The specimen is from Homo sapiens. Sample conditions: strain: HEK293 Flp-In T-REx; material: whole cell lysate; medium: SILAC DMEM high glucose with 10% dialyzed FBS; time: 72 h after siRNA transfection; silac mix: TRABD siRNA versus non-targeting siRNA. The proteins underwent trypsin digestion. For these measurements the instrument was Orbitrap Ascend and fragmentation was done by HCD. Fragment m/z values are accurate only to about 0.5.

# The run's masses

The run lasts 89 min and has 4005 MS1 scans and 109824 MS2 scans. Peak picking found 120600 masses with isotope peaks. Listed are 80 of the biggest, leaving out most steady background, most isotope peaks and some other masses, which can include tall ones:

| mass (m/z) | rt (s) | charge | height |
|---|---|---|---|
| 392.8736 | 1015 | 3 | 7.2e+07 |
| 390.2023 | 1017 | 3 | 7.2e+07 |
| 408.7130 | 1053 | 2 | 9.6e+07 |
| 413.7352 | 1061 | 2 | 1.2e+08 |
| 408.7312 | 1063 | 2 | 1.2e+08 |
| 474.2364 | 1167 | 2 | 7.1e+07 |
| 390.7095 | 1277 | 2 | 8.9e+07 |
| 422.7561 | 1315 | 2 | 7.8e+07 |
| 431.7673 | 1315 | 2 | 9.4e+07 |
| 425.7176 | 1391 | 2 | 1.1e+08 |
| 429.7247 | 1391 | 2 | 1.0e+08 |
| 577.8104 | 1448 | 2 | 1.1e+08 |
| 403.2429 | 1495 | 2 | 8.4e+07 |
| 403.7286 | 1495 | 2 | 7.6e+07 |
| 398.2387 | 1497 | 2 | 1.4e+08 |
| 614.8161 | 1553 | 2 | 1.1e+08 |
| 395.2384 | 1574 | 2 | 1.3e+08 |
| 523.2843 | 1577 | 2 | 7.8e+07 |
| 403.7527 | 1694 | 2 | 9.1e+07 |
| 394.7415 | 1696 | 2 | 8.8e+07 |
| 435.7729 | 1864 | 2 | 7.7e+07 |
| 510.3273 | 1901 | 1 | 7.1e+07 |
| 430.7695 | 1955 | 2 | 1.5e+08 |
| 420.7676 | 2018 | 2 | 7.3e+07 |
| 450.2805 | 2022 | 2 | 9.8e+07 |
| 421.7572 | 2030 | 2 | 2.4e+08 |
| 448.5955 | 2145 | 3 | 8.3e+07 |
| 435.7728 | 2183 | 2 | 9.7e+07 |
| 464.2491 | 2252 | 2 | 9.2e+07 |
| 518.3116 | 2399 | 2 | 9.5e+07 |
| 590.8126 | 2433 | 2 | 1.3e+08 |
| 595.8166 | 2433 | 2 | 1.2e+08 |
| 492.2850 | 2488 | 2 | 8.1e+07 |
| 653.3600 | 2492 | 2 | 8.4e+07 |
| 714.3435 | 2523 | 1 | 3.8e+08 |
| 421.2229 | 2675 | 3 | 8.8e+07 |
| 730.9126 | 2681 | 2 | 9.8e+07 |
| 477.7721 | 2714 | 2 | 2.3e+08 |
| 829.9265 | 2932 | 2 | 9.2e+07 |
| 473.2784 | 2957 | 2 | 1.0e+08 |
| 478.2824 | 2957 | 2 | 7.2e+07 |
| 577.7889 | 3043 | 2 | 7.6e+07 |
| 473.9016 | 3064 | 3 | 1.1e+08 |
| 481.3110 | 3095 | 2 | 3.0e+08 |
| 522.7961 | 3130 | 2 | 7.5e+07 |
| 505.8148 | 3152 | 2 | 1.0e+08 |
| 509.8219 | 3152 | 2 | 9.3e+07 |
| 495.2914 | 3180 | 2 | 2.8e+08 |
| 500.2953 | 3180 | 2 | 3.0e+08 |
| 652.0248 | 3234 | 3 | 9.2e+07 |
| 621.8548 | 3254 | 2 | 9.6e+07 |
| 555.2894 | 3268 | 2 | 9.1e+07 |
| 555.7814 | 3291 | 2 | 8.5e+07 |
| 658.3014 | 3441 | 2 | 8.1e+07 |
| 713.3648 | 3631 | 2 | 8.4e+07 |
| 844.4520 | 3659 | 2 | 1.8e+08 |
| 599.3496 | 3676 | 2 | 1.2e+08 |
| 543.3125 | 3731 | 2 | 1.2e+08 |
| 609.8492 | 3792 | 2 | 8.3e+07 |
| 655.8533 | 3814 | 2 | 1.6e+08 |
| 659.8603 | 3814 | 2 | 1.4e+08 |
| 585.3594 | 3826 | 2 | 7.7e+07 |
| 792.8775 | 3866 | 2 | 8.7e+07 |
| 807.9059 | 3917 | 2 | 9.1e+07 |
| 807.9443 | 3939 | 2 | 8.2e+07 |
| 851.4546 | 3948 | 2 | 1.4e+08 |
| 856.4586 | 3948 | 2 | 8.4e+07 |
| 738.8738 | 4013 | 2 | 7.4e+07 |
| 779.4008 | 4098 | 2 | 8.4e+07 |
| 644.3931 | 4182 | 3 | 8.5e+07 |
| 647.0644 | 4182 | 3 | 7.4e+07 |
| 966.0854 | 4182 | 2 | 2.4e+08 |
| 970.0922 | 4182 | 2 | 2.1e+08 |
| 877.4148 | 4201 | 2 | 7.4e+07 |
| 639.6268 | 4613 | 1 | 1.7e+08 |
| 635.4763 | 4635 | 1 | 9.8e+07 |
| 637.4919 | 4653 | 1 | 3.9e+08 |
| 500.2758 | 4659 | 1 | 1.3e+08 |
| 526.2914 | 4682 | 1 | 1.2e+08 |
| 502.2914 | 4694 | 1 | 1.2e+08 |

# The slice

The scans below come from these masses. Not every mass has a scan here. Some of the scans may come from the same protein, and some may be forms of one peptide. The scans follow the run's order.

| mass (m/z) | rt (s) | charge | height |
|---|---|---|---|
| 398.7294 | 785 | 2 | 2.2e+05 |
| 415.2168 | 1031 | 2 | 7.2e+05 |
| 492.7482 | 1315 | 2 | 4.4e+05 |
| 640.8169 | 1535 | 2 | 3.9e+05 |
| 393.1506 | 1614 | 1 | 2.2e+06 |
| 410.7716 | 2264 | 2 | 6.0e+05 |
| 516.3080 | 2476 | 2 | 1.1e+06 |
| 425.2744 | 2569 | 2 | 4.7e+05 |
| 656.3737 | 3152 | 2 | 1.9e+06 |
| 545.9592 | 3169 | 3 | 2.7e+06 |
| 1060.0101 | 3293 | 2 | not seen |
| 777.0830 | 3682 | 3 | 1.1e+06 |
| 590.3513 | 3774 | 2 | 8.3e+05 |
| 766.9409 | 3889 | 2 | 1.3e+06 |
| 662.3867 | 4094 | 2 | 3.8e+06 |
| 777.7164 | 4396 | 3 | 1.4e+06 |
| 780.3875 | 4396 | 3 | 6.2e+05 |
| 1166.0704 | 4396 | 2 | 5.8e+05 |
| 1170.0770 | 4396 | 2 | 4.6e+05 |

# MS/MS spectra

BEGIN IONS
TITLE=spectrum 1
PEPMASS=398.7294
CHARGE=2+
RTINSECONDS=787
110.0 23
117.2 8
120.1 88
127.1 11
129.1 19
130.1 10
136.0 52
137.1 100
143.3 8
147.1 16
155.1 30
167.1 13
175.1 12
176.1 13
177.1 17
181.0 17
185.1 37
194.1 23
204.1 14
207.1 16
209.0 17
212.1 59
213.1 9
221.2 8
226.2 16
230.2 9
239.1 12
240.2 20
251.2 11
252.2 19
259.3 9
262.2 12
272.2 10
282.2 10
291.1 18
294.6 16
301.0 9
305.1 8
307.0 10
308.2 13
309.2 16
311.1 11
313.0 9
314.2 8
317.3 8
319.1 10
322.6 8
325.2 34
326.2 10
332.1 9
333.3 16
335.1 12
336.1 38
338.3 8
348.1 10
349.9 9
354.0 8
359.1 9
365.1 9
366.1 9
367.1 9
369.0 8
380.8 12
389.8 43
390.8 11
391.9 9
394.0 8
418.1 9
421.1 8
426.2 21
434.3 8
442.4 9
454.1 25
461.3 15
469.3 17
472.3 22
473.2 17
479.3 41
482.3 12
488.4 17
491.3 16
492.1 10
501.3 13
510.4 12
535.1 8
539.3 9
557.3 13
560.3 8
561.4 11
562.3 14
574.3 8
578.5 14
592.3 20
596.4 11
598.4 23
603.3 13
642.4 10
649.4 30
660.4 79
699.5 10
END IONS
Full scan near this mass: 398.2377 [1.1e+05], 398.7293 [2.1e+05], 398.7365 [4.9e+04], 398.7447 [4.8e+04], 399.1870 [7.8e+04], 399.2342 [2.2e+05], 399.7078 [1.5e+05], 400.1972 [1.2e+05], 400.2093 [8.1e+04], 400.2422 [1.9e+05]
What each peak is: 137.1 y1-H2O+, 660.4 y6+, 212.1 y2+, 136.0 imm. Y, 389.8 precursor-H2O++, 325.2 y3+, 155.1 y1+, 472.3 b4+, 291.1 b3-H2O+, 488.4 y4+, 177.1 b2-NH3+, 309.2 b3+, 308.2 y3-NH3+, 176.1 b2-H2O+, 603.3 y5+, 642.4 b6+
Best hit: K(+8.01)GDYLGK(+8.01)
Est. probability: 99%
Next best: n/a

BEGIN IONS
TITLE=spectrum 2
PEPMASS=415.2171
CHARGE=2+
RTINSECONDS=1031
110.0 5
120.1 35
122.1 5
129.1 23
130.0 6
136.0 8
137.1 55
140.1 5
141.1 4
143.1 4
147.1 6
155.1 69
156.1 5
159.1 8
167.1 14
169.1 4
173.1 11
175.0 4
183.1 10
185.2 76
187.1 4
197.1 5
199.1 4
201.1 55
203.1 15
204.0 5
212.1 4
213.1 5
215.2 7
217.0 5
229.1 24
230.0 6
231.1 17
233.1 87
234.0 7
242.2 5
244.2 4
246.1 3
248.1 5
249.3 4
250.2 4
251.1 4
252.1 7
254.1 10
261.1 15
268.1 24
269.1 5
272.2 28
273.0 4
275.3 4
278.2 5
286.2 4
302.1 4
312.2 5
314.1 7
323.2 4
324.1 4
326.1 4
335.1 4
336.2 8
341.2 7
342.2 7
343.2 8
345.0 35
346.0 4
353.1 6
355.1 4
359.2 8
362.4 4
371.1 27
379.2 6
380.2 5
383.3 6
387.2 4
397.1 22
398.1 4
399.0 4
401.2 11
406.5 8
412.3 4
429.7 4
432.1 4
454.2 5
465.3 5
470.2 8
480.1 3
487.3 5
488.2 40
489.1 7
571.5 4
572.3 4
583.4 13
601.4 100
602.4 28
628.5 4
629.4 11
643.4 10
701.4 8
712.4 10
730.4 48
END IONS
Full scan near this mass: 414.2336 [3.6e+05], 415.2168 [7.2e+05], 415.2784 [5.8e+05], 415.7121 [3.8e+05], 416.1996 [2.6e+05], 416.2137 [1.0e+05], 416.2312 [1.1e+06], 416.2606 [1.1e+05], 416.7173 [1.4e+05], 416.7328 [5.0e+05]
What each peak is: 601.4 y5+, 185.2 y1+, 201.1 a2+, 730.4 y6+, 488.2 y4+, 602.4 y5+ isotope, 272.2 y2+, 229.1 b2+, 167.1 y1-H2O+, 401.2 y3+, 254.1 y2-H2O+, 712.4 y6-H2O+, 470.2 y4-H2O+, 489.1 y4+ isotope
Best hit: VELSESR(+10.01)
Est. probability: 99%
Next best: n/a

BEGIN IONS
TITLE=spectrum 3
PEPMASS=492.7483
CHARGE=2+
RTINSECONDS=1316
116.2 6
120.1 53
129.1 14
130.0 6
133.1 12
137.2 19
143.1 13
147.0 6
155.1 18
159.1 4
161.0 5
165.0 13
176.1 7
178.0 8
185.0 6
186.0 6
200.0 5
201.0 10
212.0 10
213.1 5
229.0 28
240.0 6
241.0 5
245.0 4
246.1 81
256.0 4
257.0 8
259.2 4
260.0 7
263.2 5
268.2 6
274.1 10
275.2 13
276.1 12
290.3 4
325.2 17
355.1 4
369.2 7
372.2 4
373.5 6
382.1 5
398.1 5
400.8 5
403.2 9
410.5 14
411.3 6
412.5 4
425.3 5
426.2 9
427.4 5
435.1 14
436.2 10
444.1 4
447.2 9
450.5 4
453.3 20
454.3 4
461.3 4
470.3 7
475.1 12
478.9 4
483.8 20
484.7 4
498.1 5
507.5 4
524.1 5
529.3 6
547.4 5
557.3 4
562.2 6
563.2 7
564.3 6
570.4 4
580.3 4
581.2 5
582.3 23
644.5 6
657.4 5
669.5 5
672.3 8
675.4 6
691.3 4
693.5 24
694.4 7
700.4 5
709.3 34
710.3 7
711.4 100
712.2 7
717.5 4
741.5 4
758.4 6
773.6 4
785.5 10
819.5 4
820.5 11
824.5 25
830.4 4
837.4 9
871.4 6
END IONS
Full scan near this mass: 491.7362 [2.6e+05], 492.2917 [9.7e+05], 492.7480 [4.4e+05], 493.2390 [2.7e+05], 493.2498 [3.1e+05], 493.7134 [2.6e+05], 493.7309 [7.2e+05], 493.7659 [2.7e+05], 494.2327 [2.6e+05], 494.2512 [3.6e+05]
What each peak is: 711.4 y6+, 246.1 a2+, 824.5 y7+, 582.3 y5+, 483.8 precursor-H2O++, 453.3 y4+, 137.2 y1-H2O+, 155.1 y1+, 325.2 y3+, 133.1 a1+, 274.1 b2+, 403.2 b3+, 268.2 y2+, 830.4 b7+, 454.3 y4+ isotope
Best hit: C(+57.02)LEEQGLK(+8.01)
Est. probability: 99%
Next best: n/a

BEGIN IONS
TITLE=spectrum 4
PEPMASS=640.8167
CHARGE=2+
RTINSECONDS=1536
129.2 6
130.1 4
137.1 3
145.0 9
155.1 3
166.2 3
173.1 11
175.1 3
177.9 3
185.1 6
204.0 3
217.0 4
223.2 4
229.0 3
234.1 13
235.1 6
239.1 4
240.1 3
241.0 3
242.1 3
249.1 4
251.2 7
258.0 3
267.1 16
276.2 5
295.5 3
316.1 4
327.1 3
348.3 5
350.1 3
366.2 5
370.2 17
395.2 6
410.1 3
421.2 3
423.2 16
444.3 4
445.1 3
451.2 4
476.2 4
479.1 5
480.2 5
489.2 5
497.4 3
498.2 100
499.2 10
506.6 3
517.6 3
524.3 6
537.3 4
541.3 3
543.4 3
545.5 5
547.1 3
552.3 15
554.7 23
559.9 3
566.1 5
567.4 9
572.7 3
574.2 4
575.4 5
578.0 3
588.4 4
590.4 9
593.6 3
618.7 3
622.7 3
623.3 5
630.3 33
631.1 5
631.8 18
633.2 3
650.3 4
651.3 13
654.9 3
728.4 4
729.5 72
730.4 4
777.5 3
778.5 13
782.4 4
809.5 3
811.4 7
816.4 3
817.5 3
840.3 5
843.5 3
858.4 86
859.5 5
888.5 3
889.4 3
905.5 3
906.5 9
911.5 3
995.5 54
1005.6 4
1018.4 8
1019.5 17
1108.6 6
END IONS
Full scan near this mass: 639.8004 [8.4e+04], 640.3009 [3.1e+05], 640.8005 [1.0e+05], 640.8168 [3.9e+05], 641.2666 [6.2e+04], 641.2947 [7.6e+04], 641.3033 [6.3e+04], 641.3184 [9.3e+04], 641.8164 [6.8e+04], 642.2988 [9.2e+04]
What each peak is: 498.2 y8++, 858.4 y7+, 729.5 y6+, 995.5 y8+, 630.3 y5+, 554.7 y9++, 631.8 precursor-H2O++, 370.2 y3+, 423.2 b4+, 552.3 b5+, 651.3 b6+, 173.1 b2+, 145.0 a2+, 590.4 y10++, 185.1 y1+, 524.3 a5+, 1108.6 y9+, 395.2 a4+, 859.5 y7+ isotope, 782.4 b7+, 730.4 y6+ isotope, 911.5 b8+, 633.2 b6-H2O+, 242.1 y2+, 155.1 b2-H2O+
Best hit: TAIHEVMEQGR(+10.01)
Est. probability: 99%
Next best: n/a

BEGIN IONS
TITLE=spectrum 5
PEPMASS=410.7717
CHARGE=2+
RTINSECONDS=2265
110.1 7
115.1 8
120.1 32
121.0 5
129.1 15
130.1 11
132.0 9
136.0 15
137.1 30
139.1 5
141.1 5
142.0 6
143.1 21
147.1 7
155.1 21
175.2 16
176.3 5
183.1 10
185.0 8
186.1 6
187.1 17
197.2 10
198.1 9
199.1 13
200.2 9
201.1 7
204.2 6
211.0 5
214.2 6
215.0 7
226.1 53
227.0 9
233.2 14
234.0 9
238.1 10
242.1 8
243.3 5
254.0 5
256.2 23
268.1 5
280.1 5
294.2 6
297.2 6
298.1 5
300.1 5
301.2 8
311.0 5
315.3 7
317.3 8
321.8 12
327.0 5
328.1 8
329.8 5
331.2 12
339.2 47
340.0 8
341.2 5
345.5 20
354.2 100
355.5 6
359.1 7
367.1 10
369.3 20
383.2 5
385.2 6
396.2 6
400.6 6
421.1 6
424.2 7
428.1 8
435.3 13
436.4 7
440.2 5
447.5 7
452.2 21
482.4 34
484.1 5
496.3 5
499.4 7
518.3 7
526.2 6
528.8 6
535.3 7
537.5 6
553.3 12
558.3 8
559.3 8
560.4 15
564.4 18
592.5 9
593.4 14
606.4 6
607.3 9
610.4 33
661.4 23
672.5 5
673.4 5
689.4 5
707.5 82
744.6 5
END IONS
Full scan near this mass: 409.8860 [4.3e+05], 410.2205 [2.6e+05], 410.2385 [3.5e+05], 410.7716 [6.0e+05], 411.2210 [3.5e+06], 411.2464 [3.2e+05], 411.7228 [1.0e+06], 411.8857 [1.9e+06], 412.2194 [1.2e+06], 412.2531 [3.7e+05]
What each peak is: 354.2 y6++, 707.5 y6+, 339.2 b3+, 482.4 y4+, 610.4 y5+, 137.1 y1-H2O+, 256.2 y2+, 155.1 y1+, 452.2 b4+, 369.3 y3+, 593.4 y5-NH3+, 435.3 b4-NH3+, 183.1 a2+, 689.4 y6-H2O+
Best hit: IPQILTK(+8.01)
Est. probability: 99%
Next best: n/a

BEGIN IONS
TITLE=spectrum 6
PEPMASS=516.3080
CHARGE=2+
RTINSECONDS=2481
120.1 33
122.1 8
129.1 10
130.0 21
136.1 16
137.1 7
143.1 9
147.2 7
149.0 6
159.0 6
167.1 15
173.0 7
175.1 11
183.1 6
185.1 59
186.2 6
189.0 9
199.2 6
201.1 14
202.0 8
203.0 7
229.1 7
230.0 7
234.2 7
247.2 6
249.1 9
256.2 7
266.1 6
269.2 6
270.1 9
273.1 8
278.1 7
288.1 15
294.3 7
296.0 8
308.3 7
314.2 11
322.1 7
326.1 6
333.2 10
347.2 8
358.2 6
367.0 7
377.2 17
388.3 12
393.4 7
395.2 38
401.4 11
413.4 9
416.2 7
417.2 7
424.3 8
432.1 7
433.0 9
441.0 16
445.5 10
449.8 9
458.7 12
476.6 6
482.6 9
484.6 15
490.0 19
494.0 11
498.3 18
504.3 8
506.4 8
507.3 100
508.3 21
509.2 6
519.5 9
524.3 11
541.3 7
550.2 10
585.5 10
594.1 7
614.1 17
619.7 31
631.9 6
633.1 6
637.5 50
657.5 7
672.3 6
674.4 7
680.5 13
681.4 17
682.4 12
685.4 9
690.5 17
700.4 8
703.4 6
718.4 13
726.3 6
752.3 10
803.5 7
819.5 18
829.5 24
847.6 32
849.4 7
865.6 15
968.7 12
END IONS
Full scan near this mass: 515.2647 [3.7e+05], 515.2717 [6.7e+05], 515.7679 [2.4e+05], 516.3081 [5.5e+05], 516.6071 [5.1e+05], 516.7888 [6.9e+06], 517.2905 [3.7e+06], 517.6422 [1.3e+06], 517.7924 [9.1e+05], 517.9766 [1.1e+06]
What each peak is: 507.3 precursor-H2O++, 185.1 y1+, 637.5 y5+, 395.2 b3+, 847.6 b7+, 829.5 b7-H2O+, 819.5 a7+, 690.5 a6+, 377.2 b3-H2O+, 865.6 y7+, 167.1 y1-H2O+, 718.4 b6+, 524.3 y4+, 314.2 y2+, 752.3 y6+, 700.4 b6-H2O+
Best hit: R(+10.01)LDLPIER(+10.01)
Est. probability: 99%
Next best: n/a

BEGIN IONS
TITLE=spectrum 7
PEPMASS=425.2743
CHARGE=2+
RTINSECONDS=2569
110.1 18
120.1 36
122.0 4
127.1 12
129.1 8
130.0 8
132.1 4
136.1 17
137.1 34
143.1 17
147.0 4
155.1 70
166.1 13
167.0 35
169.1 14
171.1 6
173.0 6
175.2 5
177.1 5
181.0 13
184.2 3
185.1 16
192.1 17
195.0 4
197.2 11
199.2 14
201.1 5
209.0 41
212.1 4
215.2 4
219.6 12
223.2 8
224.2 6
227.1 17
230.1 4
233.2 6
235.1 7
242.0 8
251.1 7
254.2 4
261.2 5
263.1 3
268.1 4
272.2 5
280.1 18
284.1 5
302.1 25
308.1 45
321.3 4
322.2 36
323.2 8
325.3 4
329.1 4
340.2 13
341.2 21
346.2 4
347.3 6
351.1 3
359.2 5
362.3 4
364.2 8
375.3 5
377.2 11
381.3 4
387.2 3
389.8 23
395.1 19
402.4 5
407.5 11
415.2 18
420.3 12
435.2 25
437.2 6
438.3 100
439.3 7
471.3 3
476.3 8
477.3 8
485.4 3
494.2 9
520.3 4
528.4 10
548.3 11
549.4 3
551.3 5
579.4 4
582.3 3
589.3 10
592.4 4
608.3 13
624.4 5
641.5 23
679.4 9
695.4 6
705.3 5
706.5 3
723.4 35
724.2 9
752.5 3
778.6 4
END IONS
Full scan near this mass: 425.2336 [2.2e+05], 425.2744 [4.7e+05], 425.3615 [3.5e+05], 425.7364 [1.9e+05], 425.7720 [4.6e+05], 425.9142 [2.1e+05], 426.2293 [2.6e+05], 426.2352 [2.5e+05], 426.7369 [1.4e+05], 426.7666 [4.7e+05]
What each peak is: 155.1 y1+, 209.0 b2+, 322.2 b3+, 120.1 imm. F, 137.1 y1-H2O+, 435.2 b4+, 302.1 y2+, 389.8 y6++, 641.5 y5+, 110.1 imm. H, 415.2 y3+, 181.0 a2+, 548.3 b5+, 528.4 y4+, 695.4 b6+, 624.4 y5-NH3+, 284.1 y2-H2O+, 520.3 a5+, 549.4 b5+ isotope
Best hit: AHLILFK(+8.01)
Est. probability: 98%
Next best: n/a

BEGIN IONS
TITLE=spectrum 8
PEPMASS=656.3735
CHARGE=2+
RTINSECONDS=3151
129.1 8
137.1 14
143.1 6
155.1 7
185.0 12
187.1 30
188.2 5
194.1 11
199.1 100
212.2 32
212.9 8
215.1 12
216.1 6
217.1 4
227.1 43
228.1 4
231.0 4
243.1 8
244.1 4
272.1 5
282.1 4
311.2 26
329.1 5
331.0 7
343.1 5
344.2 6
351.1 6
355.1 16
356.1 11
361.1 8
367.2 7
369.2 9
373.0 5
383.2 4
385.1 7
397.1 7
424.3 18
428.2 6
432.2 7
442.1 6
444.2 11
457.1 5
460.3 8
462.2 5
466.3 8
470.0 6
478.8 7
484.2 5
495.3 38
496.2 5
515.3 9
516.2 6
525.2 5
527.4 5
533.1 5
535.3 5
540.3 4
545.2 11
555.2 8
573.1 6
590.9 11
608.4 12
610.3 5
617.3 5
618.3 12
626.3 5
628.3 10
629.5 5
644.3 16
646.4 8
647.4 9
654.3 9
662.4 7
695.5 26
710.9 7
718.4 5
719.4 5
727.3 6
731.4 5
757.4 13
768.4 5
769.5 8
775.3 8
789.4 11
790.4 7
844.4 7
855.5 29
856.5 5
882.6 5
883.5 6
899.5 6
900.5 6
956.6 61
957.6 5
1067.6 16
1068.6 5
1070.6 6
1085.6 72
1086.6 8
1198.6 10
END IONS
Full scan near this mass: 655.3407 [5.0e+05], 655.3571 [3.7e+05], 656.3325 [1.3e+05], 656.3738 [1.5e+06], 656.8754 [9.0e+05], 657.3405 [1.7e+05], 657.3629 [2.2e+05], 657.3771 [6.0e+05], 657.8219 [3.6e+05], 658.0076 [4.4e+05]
What each peak is: 199.1 a2+, 1085.6 y10+, 956.6 y9+, 227.1 b2+, 495.3 y5+, 212.2 y2+, 855.5 y8+, 695.5 y7+, 311.2 y3+, 424.3 y4+, 1067.6 y10-H2O+, 137.1 y1-H2O+, 608.4 y6+, 789.4 a7+, 590.9 y11-H2O++, 194.1 y2-H2O+, 1198.6 y11+, 647.4 precursor-H2O++, 1086.6 y10+ isotope, 478.8 y9++, 155.1 y1+, 856.5 y8+ isotope, 496.2 y5+ isotope, 957.6 y9+ isotope, 617.3 b5+
Best hit: LLETC(+57.02)SIALVGK(+8.01)
Est. probability: 99%
Next best: n/a

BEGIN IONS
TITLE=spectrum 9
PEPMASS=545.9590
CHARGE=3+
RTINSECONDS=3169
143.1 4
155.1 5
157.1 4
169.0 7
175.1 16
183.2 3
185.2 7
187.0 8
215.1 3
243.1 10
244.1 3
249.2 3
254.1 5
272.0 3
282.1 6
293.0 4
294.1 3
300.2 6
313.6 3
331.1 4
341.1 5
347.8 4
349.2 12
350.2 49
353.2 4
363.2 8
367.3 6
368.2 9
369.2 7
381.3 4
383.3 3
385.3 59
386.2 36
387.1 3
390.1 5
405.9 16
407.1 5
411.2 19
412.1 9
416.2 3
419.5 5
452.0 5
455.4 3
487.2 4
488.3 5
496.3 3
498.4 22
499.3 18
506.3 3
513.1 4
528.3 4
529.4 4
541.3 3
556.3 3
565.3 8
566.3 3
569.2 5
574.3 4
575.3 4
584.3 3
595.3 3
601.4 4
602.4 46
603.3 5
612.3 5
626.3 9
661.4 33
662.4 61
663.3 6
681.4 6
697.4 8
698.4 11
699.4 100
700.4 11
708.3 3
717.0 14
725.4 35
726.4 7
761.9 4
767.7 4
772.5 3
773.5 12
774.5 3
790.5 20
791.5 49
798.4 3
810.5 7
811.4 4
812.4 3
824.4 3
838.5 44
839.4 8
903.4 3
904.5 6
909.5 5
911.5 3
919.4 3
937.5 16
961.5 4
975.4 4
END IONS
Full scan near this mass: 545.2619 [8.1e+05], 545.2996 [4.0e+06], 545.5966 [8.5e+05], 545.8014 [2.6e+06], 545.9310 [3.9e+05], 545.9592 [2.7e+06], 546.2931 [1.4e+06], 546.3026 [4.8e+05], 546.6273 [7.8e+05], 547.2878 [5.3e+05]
What each peak is: 699.4 y7+, 350.2 y7++, 602.4 y6+, 838.5 b8+, 725.4 b7+, 937.5 b9+, 700.4 y7+ isotope, 626.3 b6+, 697.4 a7+, 839.4 b8+ isotope, 185.2 y1+, 603.3 y6+ isotope, 488.3 y4+, 569.2 b5+, 761.9 y15++, 911.5 y9+, 798.4 y8+
Best hit: LC(+57.02)SAHGVLVPGGFGVR(+10.01)
Est. probability: 98%
Next best: n/a

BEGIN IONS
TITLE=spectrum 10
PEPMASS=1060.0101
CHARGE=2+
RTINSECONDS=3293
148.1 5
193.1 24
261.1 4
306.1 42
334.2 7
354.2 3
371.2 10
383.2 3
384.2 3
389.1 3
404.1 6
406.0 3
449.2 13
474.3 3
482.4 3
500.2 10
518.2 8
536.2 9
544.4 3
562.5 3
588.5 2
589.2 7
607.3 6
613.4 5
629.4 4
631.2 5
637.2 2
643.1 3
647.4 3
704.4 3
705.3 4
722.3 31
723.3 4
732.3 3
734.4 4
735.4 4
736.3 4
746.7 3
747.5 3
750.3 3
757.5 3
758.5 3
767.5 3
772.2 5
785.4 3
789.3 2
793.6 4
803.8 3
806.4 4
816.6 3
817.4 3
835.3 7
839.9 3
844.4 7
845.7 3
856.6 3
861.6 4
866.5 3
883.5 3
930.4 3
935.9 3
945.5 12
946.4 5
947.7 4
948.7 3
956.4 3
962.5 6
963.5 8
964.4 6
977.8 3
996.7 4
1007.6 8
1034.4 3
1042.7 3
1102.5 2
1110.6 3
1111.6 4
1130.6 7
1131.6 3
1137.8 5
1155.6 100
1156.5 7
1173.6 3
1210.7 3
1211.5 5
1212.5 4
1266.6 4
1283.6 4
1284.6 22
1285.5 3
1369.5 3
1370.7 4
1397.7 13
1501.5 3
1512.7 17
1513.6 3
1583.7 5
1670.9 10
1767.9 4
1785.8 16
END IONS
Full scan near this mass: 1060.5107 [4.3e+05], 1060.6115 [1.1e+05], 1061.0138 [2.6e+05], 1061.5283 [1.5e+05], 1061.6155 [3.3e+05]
What each peak is: 1155.6 y10+, 306.1 a2+, 722.3 b6+, 193.1 a1+, 1284.6 y11+, 1512.7 y13+, 1785.8 y16+, 449.2 b3+, 1397.7 y12+, 945.5 y8+, 371.2 y3+, 1670.9 y15+, 500.2 y4+, 536.2 b4+, 518.2 b4-H2O+, 835.3 b7+, 844.4 y7+, 334.2 b2+, 589.2 b5-H2O+, 607.3 b5+, 1583.7 y14+, 629.4 y5+, 1266.6 y11-H2O+, 723.3 b6+ isotope, 1767.9 y16-H2O+, 704.4 b6-H2O+, 354.2 y3-NH3+, 1513.6 y13+ isotope, 1285.5 y11+ isotope
Best hit: (+57.02)-YIDSADLEPITSQEEPVR
Est. probability: 55%
Next best: something else - 45%

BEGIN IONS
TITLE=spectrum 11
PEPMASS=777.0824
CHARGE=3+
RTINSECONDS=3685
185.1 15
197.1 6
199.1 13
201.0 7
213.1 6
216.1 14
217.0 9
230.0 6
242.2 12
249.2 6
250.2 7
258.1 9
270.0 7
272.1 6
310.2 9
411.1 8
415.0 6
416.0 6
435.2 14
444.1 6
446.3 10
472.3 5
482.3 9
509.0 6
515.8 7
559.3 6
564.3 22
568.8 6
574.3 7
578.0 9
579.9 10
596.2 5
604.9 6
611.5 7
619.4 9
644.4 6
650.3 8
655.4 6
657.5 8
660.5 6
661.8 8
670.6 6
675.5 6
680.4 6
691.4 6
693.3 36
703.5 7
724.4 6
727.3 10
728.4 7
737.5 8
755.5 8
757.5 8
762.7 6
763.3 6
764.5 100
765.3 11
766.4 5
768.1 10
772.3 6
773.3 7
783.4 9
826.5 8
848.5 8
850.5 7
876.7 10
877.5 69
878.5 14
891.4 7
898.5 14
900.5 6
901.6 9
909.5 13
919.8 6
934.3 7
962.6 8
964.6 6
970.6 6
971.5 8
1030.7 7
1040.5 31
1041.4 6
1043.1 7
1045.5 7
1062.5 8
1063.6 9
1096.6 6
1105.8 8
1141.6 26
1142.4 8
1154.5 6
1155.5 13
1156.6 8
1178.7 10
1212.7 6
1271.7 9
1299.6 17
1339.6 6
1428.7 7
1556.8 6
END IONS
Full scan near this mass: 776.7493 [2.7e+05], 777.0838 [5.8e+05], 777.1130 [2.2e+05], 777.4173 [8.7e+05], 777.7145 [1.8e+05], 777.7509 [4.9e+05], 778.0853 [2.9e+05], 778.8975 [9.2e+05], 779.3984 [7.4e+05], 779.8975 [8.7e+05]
What each peak is: 764.5 y6+, 877.5 y7+, 693.3 y5+, 1040.5 y8+, 1141.6 y9+, 564.3 y4+, 1299.6 y11+, 185.1 y1+, 878.5 y7+ isotope, 435.2 y3+, 199.1 a2+, 765.3 y6+ isotope, 727.3 b13++, 783.4 b14++, 901.6 b8+, 1271.7 b12-H2O+, 650.3 y11++, 755.5 b7-H2O+, 1428.7 y12+, 1030.7 b9+, 272.1 y2+, 1556.8 y13+, 1212.7 y10+, 1041.4 y8+ isotope
Best hit: IIK(+8.01)PVLTQESATYIAEEYSR(+10.01)
Est. probability: 99%
Next best: n/a

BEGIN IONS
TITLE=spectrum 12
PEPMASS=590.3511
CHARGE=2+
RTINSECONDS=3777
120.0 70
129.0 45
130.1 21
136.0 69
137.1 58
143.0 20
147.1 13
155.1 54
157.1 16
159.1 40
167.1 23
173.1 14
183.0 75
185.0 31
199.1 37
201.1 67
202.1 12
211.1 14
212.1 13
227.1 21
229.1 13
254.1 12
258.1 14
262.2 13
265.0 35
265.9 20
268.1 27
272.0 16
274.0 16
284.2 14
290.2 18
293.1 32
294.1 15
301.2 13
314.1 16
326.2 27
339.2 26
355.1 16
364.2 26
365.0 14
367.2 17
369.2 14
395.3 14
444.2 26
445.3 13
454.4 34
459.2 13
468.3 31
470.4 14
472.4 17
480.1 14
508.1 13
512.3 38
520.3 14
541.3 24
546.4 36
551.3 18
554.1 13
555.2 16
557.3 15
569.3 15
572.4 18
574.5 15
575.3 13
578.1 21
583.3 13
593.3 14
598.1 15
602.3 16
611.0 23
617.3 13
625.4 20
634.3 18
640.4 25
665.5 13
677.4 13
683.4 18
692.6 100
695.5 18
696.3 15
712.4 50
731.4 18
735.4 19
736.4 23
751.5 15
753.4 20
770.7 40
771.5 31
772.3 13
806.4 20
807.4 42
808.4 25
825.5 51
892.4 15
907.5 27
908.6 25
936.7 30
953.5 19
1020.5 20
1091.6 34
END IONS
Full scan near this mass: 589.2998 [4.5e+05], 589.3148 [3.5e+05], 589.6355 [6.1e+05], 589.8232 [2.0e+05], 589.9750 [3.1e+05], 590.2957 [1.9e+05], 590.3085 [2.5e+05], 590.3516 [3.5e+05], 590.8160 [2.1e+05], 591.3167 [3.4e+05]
What each peak is: 155.1 y1+, 825.5 y7+, 712.4 y6+, 159.1 imm. W, 512.3 y4+, 199.1 a2+, 468.3 b4+, 326.2 y3+, 227.1 b2+, 625.4 y5+, 953.5 y8+
Best hit: LLQISLWGNK(+8.01)
Est. probability: 99%
Next best: n/a

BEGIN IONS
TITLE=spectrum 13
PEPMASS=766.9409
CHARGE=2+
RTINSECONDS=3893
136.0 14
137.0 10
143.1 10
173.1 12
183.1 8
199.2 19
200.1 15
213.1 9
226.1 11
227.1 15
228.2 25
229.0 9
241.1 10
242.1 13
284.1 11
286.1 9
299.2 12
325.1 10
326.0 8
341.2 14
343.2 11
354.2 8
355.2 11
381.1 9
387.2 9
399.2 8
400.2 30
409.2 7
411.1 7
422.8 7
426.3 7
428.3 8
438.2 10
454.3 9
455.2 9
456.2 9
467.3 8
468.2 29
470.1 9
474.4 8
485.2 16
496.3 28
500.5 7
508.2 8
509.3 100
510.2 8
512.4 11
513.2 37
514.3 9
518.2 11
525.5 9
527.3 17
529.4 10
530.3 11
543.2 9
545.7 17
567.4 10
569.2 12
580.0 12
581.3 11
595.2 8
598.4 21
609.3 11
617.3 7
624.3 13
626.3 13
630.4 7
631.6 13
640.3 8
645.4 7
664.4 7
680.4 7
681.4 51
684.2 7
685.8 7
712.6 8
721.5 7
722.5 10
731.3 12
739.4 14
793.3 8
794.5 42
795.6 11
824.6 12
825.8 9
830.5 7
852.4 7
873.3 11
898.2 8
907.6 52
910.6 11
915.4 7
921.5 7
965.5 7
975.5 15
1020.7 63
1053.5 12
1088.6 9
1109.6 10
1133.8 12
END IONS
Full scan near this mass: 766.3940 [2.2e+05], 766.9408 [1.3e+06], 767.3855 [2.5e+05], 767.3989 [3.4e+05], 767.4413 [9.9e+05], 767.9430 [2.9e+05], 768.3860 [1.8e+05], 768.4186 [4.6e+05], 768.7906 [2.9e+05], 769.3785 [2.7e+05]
What each peak is: 509.3 y5+, 1020.7 y10+, 907.6 y9+, 681.4 y7+, 794.5 y8+, 513.2 b5+, 400.2 b4+, 496.3 b5-NH3+, 598.4 a6+, 341.2 y7++, 739.4 b7+, 626.3 b6+, 624.3 y6+ or y12++, 1133.8 y11+, 173.1 b2+, 226.1 y2+, 609.3 b6-NH3+, 795.6 y8+ isotope, 325.1 y3+, 722.5 b7-NH3+, 567.4 y11++, 286.1 b3+, 454.3 y9++, 514.3 b5+ isotope, 510.2 y5+ isotope, 721.5 b7-H2O+, 664.4 y7-NH3+, 852.4 b8+
Best hit: GDINILLIGDPSVAK(+8.01)
Est. probability: 99%
Next best: n/a

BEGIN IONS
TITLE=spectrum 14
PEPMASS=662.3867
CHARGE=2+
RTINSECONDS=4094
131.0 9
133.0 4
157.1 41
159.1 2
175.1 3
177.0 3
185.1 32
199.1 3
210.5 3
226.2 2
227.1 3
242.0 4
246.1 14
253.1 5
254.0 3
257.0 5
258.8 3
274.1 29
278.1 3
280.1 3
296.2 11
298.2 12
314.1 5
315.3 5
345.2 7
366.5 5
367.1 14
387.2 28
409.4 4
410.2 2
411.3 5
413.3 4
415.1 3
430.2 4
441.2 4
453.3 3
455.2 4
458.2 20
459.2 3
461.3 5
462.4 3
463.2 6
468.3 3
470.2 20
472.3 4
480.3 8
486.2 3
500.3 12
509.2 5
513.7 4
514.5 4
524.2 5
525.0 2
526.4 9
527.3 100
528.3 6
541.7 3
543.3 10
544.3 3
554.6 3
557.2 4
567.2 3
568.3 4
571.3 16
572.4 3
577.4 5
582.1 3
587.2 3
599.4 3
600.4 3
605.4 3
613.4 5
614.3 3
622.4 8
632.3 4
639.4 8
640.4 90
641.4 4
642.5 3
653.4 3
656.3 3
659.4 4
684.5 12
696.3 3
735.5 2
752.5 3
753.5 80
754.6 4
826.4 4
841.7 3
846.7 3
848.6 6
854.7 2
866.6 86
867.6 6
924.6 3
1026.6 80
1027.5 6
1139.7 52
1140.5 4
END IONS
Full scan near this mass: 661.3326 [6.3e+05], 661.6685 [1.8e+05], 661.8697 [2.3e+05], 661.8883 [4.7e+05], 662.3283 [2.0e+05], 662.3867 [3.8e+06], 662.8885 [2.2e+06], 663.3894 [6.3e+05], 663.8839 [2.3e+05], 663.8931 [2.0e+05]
What each peak is: 527.3 y5+, 640.4 y6+, 866.6 y8+, 753.5 y7+, 1026.6 y9+, 1139.7 y10+, 157.1 a2+, 185.1 y1+ or b2+, 458.2 b4+, 470.2 y4+, 571.3 b5+, 684.5 b6+, 298.2 b3+, 296.2 y2-H2O+, 543.3 a5+, 622.4 y6-H2O+, 528.3 y5+ isotope, 848.6 y8-H2O+, 1027.5 y9+ isotope, 867.6 y8+ isotope, 314.1 y2+, 1140.5 y10+ isotope, 413.3 y3+, 754.6 y7+ isotope, 430.2 a4+, 641.4 y6+ isotope, 572.4 b5+ isotope, 453.3 y4-NH3+, 459.2 b4+ isotope, 735.5 y7-H2O+
Best hit: AILC(+57.02)LLLGGVER(+10.01)
Est. probability: 99%
Next best: n/a

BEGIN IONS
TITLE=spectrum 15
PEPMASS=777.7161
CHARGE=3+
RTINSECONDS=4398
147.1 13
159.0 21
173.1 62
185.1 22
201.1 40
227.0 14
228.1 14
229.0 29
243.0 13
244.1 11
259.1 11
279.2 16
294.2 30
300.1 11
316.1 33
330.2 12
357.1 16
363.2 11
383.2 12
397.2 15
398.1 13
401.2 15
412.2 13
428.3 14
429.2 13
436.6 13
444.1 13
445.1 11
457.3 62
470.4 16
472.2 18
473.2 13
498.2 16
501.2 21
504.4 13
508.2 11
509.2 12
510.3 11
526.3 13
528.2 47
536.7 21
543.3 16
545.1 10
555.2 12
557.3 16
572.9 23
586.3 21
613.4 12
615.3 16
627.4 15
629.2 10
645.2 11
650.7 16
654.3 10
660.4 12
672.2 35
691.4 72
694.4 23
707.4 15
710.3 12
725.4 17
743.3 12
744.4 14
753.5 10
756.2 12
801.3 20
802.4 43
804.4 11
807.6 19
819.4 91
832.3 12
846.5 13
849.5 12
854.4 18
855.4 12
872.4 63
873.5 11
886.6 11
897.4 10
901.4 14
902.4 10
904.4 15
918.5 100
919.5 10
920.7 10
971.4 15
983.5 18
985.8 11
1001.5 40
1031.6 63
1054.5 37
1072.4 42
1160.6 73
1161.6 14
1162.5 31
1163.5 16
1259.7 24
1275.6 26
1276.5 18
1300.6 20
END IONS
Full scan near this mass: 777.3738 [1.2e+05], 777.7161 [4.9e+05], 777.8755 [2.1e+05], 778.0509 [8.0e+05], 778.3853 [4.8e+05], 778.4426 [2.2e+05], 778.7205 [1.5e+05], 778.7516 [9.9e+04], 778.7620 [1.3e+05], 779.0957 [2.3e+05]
What each peak is: 918.5 y7+, 819.4 y6+, 1160.6 y9+, 691.4 y5+, 1031.6 y8+, 872.4 b8+, 173.1 a2+, 457.3 y3+, 528.2 y4+, 802.4 y6-NH3+, 1072.4 b10+, 201.1 b2+, 1001.5 b9+, 1054.5 b10-H2O+, 672.2 b6+, 316.1 b3+, 294.2 y2+, 1259.7 y10+, 586.3 b11++, 536.7 b10++, 1300.6 b12+, 983.5 b9-H2O+, 854.4 b8-H2O+, 557.3 b5+, 650.7 b12++, 707.4 b13++, 901.4 y7-NH3+, 1161.6 y9+ isotope, 147.1 y1+, 743.3 b7+, 873.5 b8+ isotope, 919.5 y7+ isotope, 654.3 b6-H2O+
Best hit: TVDLQDAEEAVELVQYAYFK
Est. probability: 99%
Next best: n/a

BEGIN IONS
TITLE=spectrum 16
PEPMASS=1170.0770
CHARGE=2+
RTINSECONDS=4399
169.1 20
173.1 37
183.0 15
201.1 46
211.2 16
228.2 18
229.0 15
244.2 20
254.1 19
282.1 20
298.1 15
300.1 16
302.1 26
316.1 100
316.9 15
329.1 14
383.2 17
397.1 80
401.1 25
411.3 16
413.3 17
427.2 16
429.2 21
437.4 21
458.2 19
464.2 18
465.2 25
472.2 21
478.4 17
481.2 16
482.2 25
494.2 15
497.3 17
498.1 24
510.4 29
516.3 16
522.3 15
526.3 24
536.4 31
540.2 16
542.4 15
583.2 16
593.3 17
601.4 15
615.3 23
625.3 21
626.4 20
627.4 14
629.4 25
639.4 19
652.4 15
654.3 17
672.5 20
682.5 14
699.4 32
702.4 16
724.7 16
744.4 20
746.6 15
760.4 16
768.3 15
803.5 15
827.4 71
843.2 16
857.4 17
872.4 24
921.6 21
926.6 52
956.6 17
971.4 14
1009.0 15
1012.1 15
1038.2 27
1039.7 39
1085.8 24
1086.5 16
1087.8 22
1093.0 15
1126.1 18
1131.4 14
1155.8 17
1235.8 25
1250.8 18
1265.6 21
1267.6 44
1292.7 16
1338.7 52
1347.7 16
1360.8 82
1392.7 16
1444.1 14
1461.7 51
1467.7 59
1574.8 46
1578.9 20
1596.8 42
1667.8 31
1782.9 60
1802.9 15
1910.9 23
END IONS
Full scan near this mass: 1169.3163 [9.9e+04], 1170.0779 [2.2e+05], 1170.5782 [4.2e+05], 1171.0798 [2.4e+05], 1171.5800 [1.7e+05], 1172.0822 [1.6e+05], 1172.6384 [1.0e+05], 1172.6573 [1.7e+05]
Relative to scan 15, this peptide measures about 8.01 Da heavier. Shared peaks include scan 15's b2+, b3+ and b8+. Moved by the same mass: scan 15's y2+ to 302.1, y3+ to 465.2, y4+ to 536.4, y5+ to 699.4, y6+ to 827.4.
What each peak is: 316.1 b3+, 827.4 y6+, 1782.9 y15+, 1467.7 y12+, 926.6 y7+, 1338.7 y11+, 201.1 b2+, 1267.6 y10+, 1596.8 y13+, 1039.7 y8+, 173.1 a2+, 699.4 y5+, 1667.8 y14+, 536.4 y4+, 302.1 y2+, 465.2 y3+, 401.1 a4+, 872.4 b8+, 1910.9 y16+, 429.2 b4+, 654.3 b6-H2O+, 540.2 b5-NH3+, 411.3 b4-H2O+, 298.1 b3-H2O+, 183.0 b2-H2O+
Best hit: TVDLQDAEEAVELVQYAYFK(+8.01)
Est. probability: 99%
Next best: n/a

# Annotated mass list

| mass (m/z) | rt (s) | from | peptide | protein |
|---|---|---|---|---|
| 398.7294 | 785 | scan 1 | K(+8.01)GDYLGK(+8.01) | CTPS1 |
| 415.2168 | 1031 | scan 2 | VELSESR(+10.01) | MCM3 |
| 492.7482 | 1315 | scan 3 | C(+57.02)LEEQGLK(+8.01) | CTPS1 |
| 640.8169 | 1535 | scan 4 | TAIHEVMEQGR(+10.01) | MCM3 |
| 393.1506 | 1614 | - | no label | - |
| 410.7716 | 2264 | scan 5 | IPQILTK(+8.01) | ARMT1 |
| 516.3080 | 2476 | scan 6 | R(+10.01)LDLPIER(+10.01) | CTPS1 |
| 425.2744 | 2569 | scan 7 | AHLILFK(+8.01) | ARMT1 (or a close relative) |
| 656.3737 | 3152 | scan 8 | LLETC(+57.02)SIALVGK(+8.01) | CTPS1 |
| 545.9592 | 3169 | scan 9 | LC(+57.02)SAHGVLVPGGFGVR(+10.01) | CTPS1 |
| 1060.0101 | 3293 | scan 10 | (+57.02)-YIDSADLEPITSQEEPVR (uncertain) | CTPS1, if the peptide is right |
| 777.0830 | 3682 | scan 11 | IIK(+8.01)PVLTQESATYIAEEYSR(+10.01) | MCM3 |
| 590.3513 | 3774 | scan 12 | LLQISLWGNK(+8.01) | ARMT1 |
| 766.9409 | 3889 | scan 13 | GDINILLIGDPSVAK(+8.01) | MCM3 |
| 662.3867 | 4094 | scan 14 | AILC(+57.02)LLLGGVER(+10.01) | MCM3 |
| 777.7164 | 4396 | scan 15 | TVDLQDAEEAVELVQYAYFK | MCM3 |
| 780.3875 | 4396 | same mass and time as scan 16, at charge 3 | TVDLQDAEEAVELVQYAYFK(+8.01) | MCM3 |
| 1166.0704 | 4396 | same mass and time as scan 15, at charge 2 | TVDLQDAEEAVELVQYAYFK | MCM3 |
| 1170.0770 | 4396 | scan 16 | TVDLQDAEEAVELVQYAYFK(+8.01) | MCM3 |

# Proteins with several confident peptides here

- Scans 1, 3, 6, 8 and 9: 5 peptides of CTP synthase 1 (CTPS1, P17812). These scans cover residues 103-109, 269-276, 295-306, 361-376 and 491-498 of its 591 residues. Scan 10 may belong here too.
- Scans 2, 4, 11, 13, 14, 15 and 16: 6 peptides of DNA replication licensing factor MCM3 (MCM3, P25205). These scans cover residues 316-327, 337-351, 420-430, 577-596, 636-655 and 737-743 of its 808 residues.
- Scans 5, 7 and 12: 3 peptides of Damage-control phosphatase ARMT1 (ARMT1, Q9H993). These scans cover residues 25-31, 184-193 and 359-365 of its 441 residues. 1 of the peptides could also come from a close relative.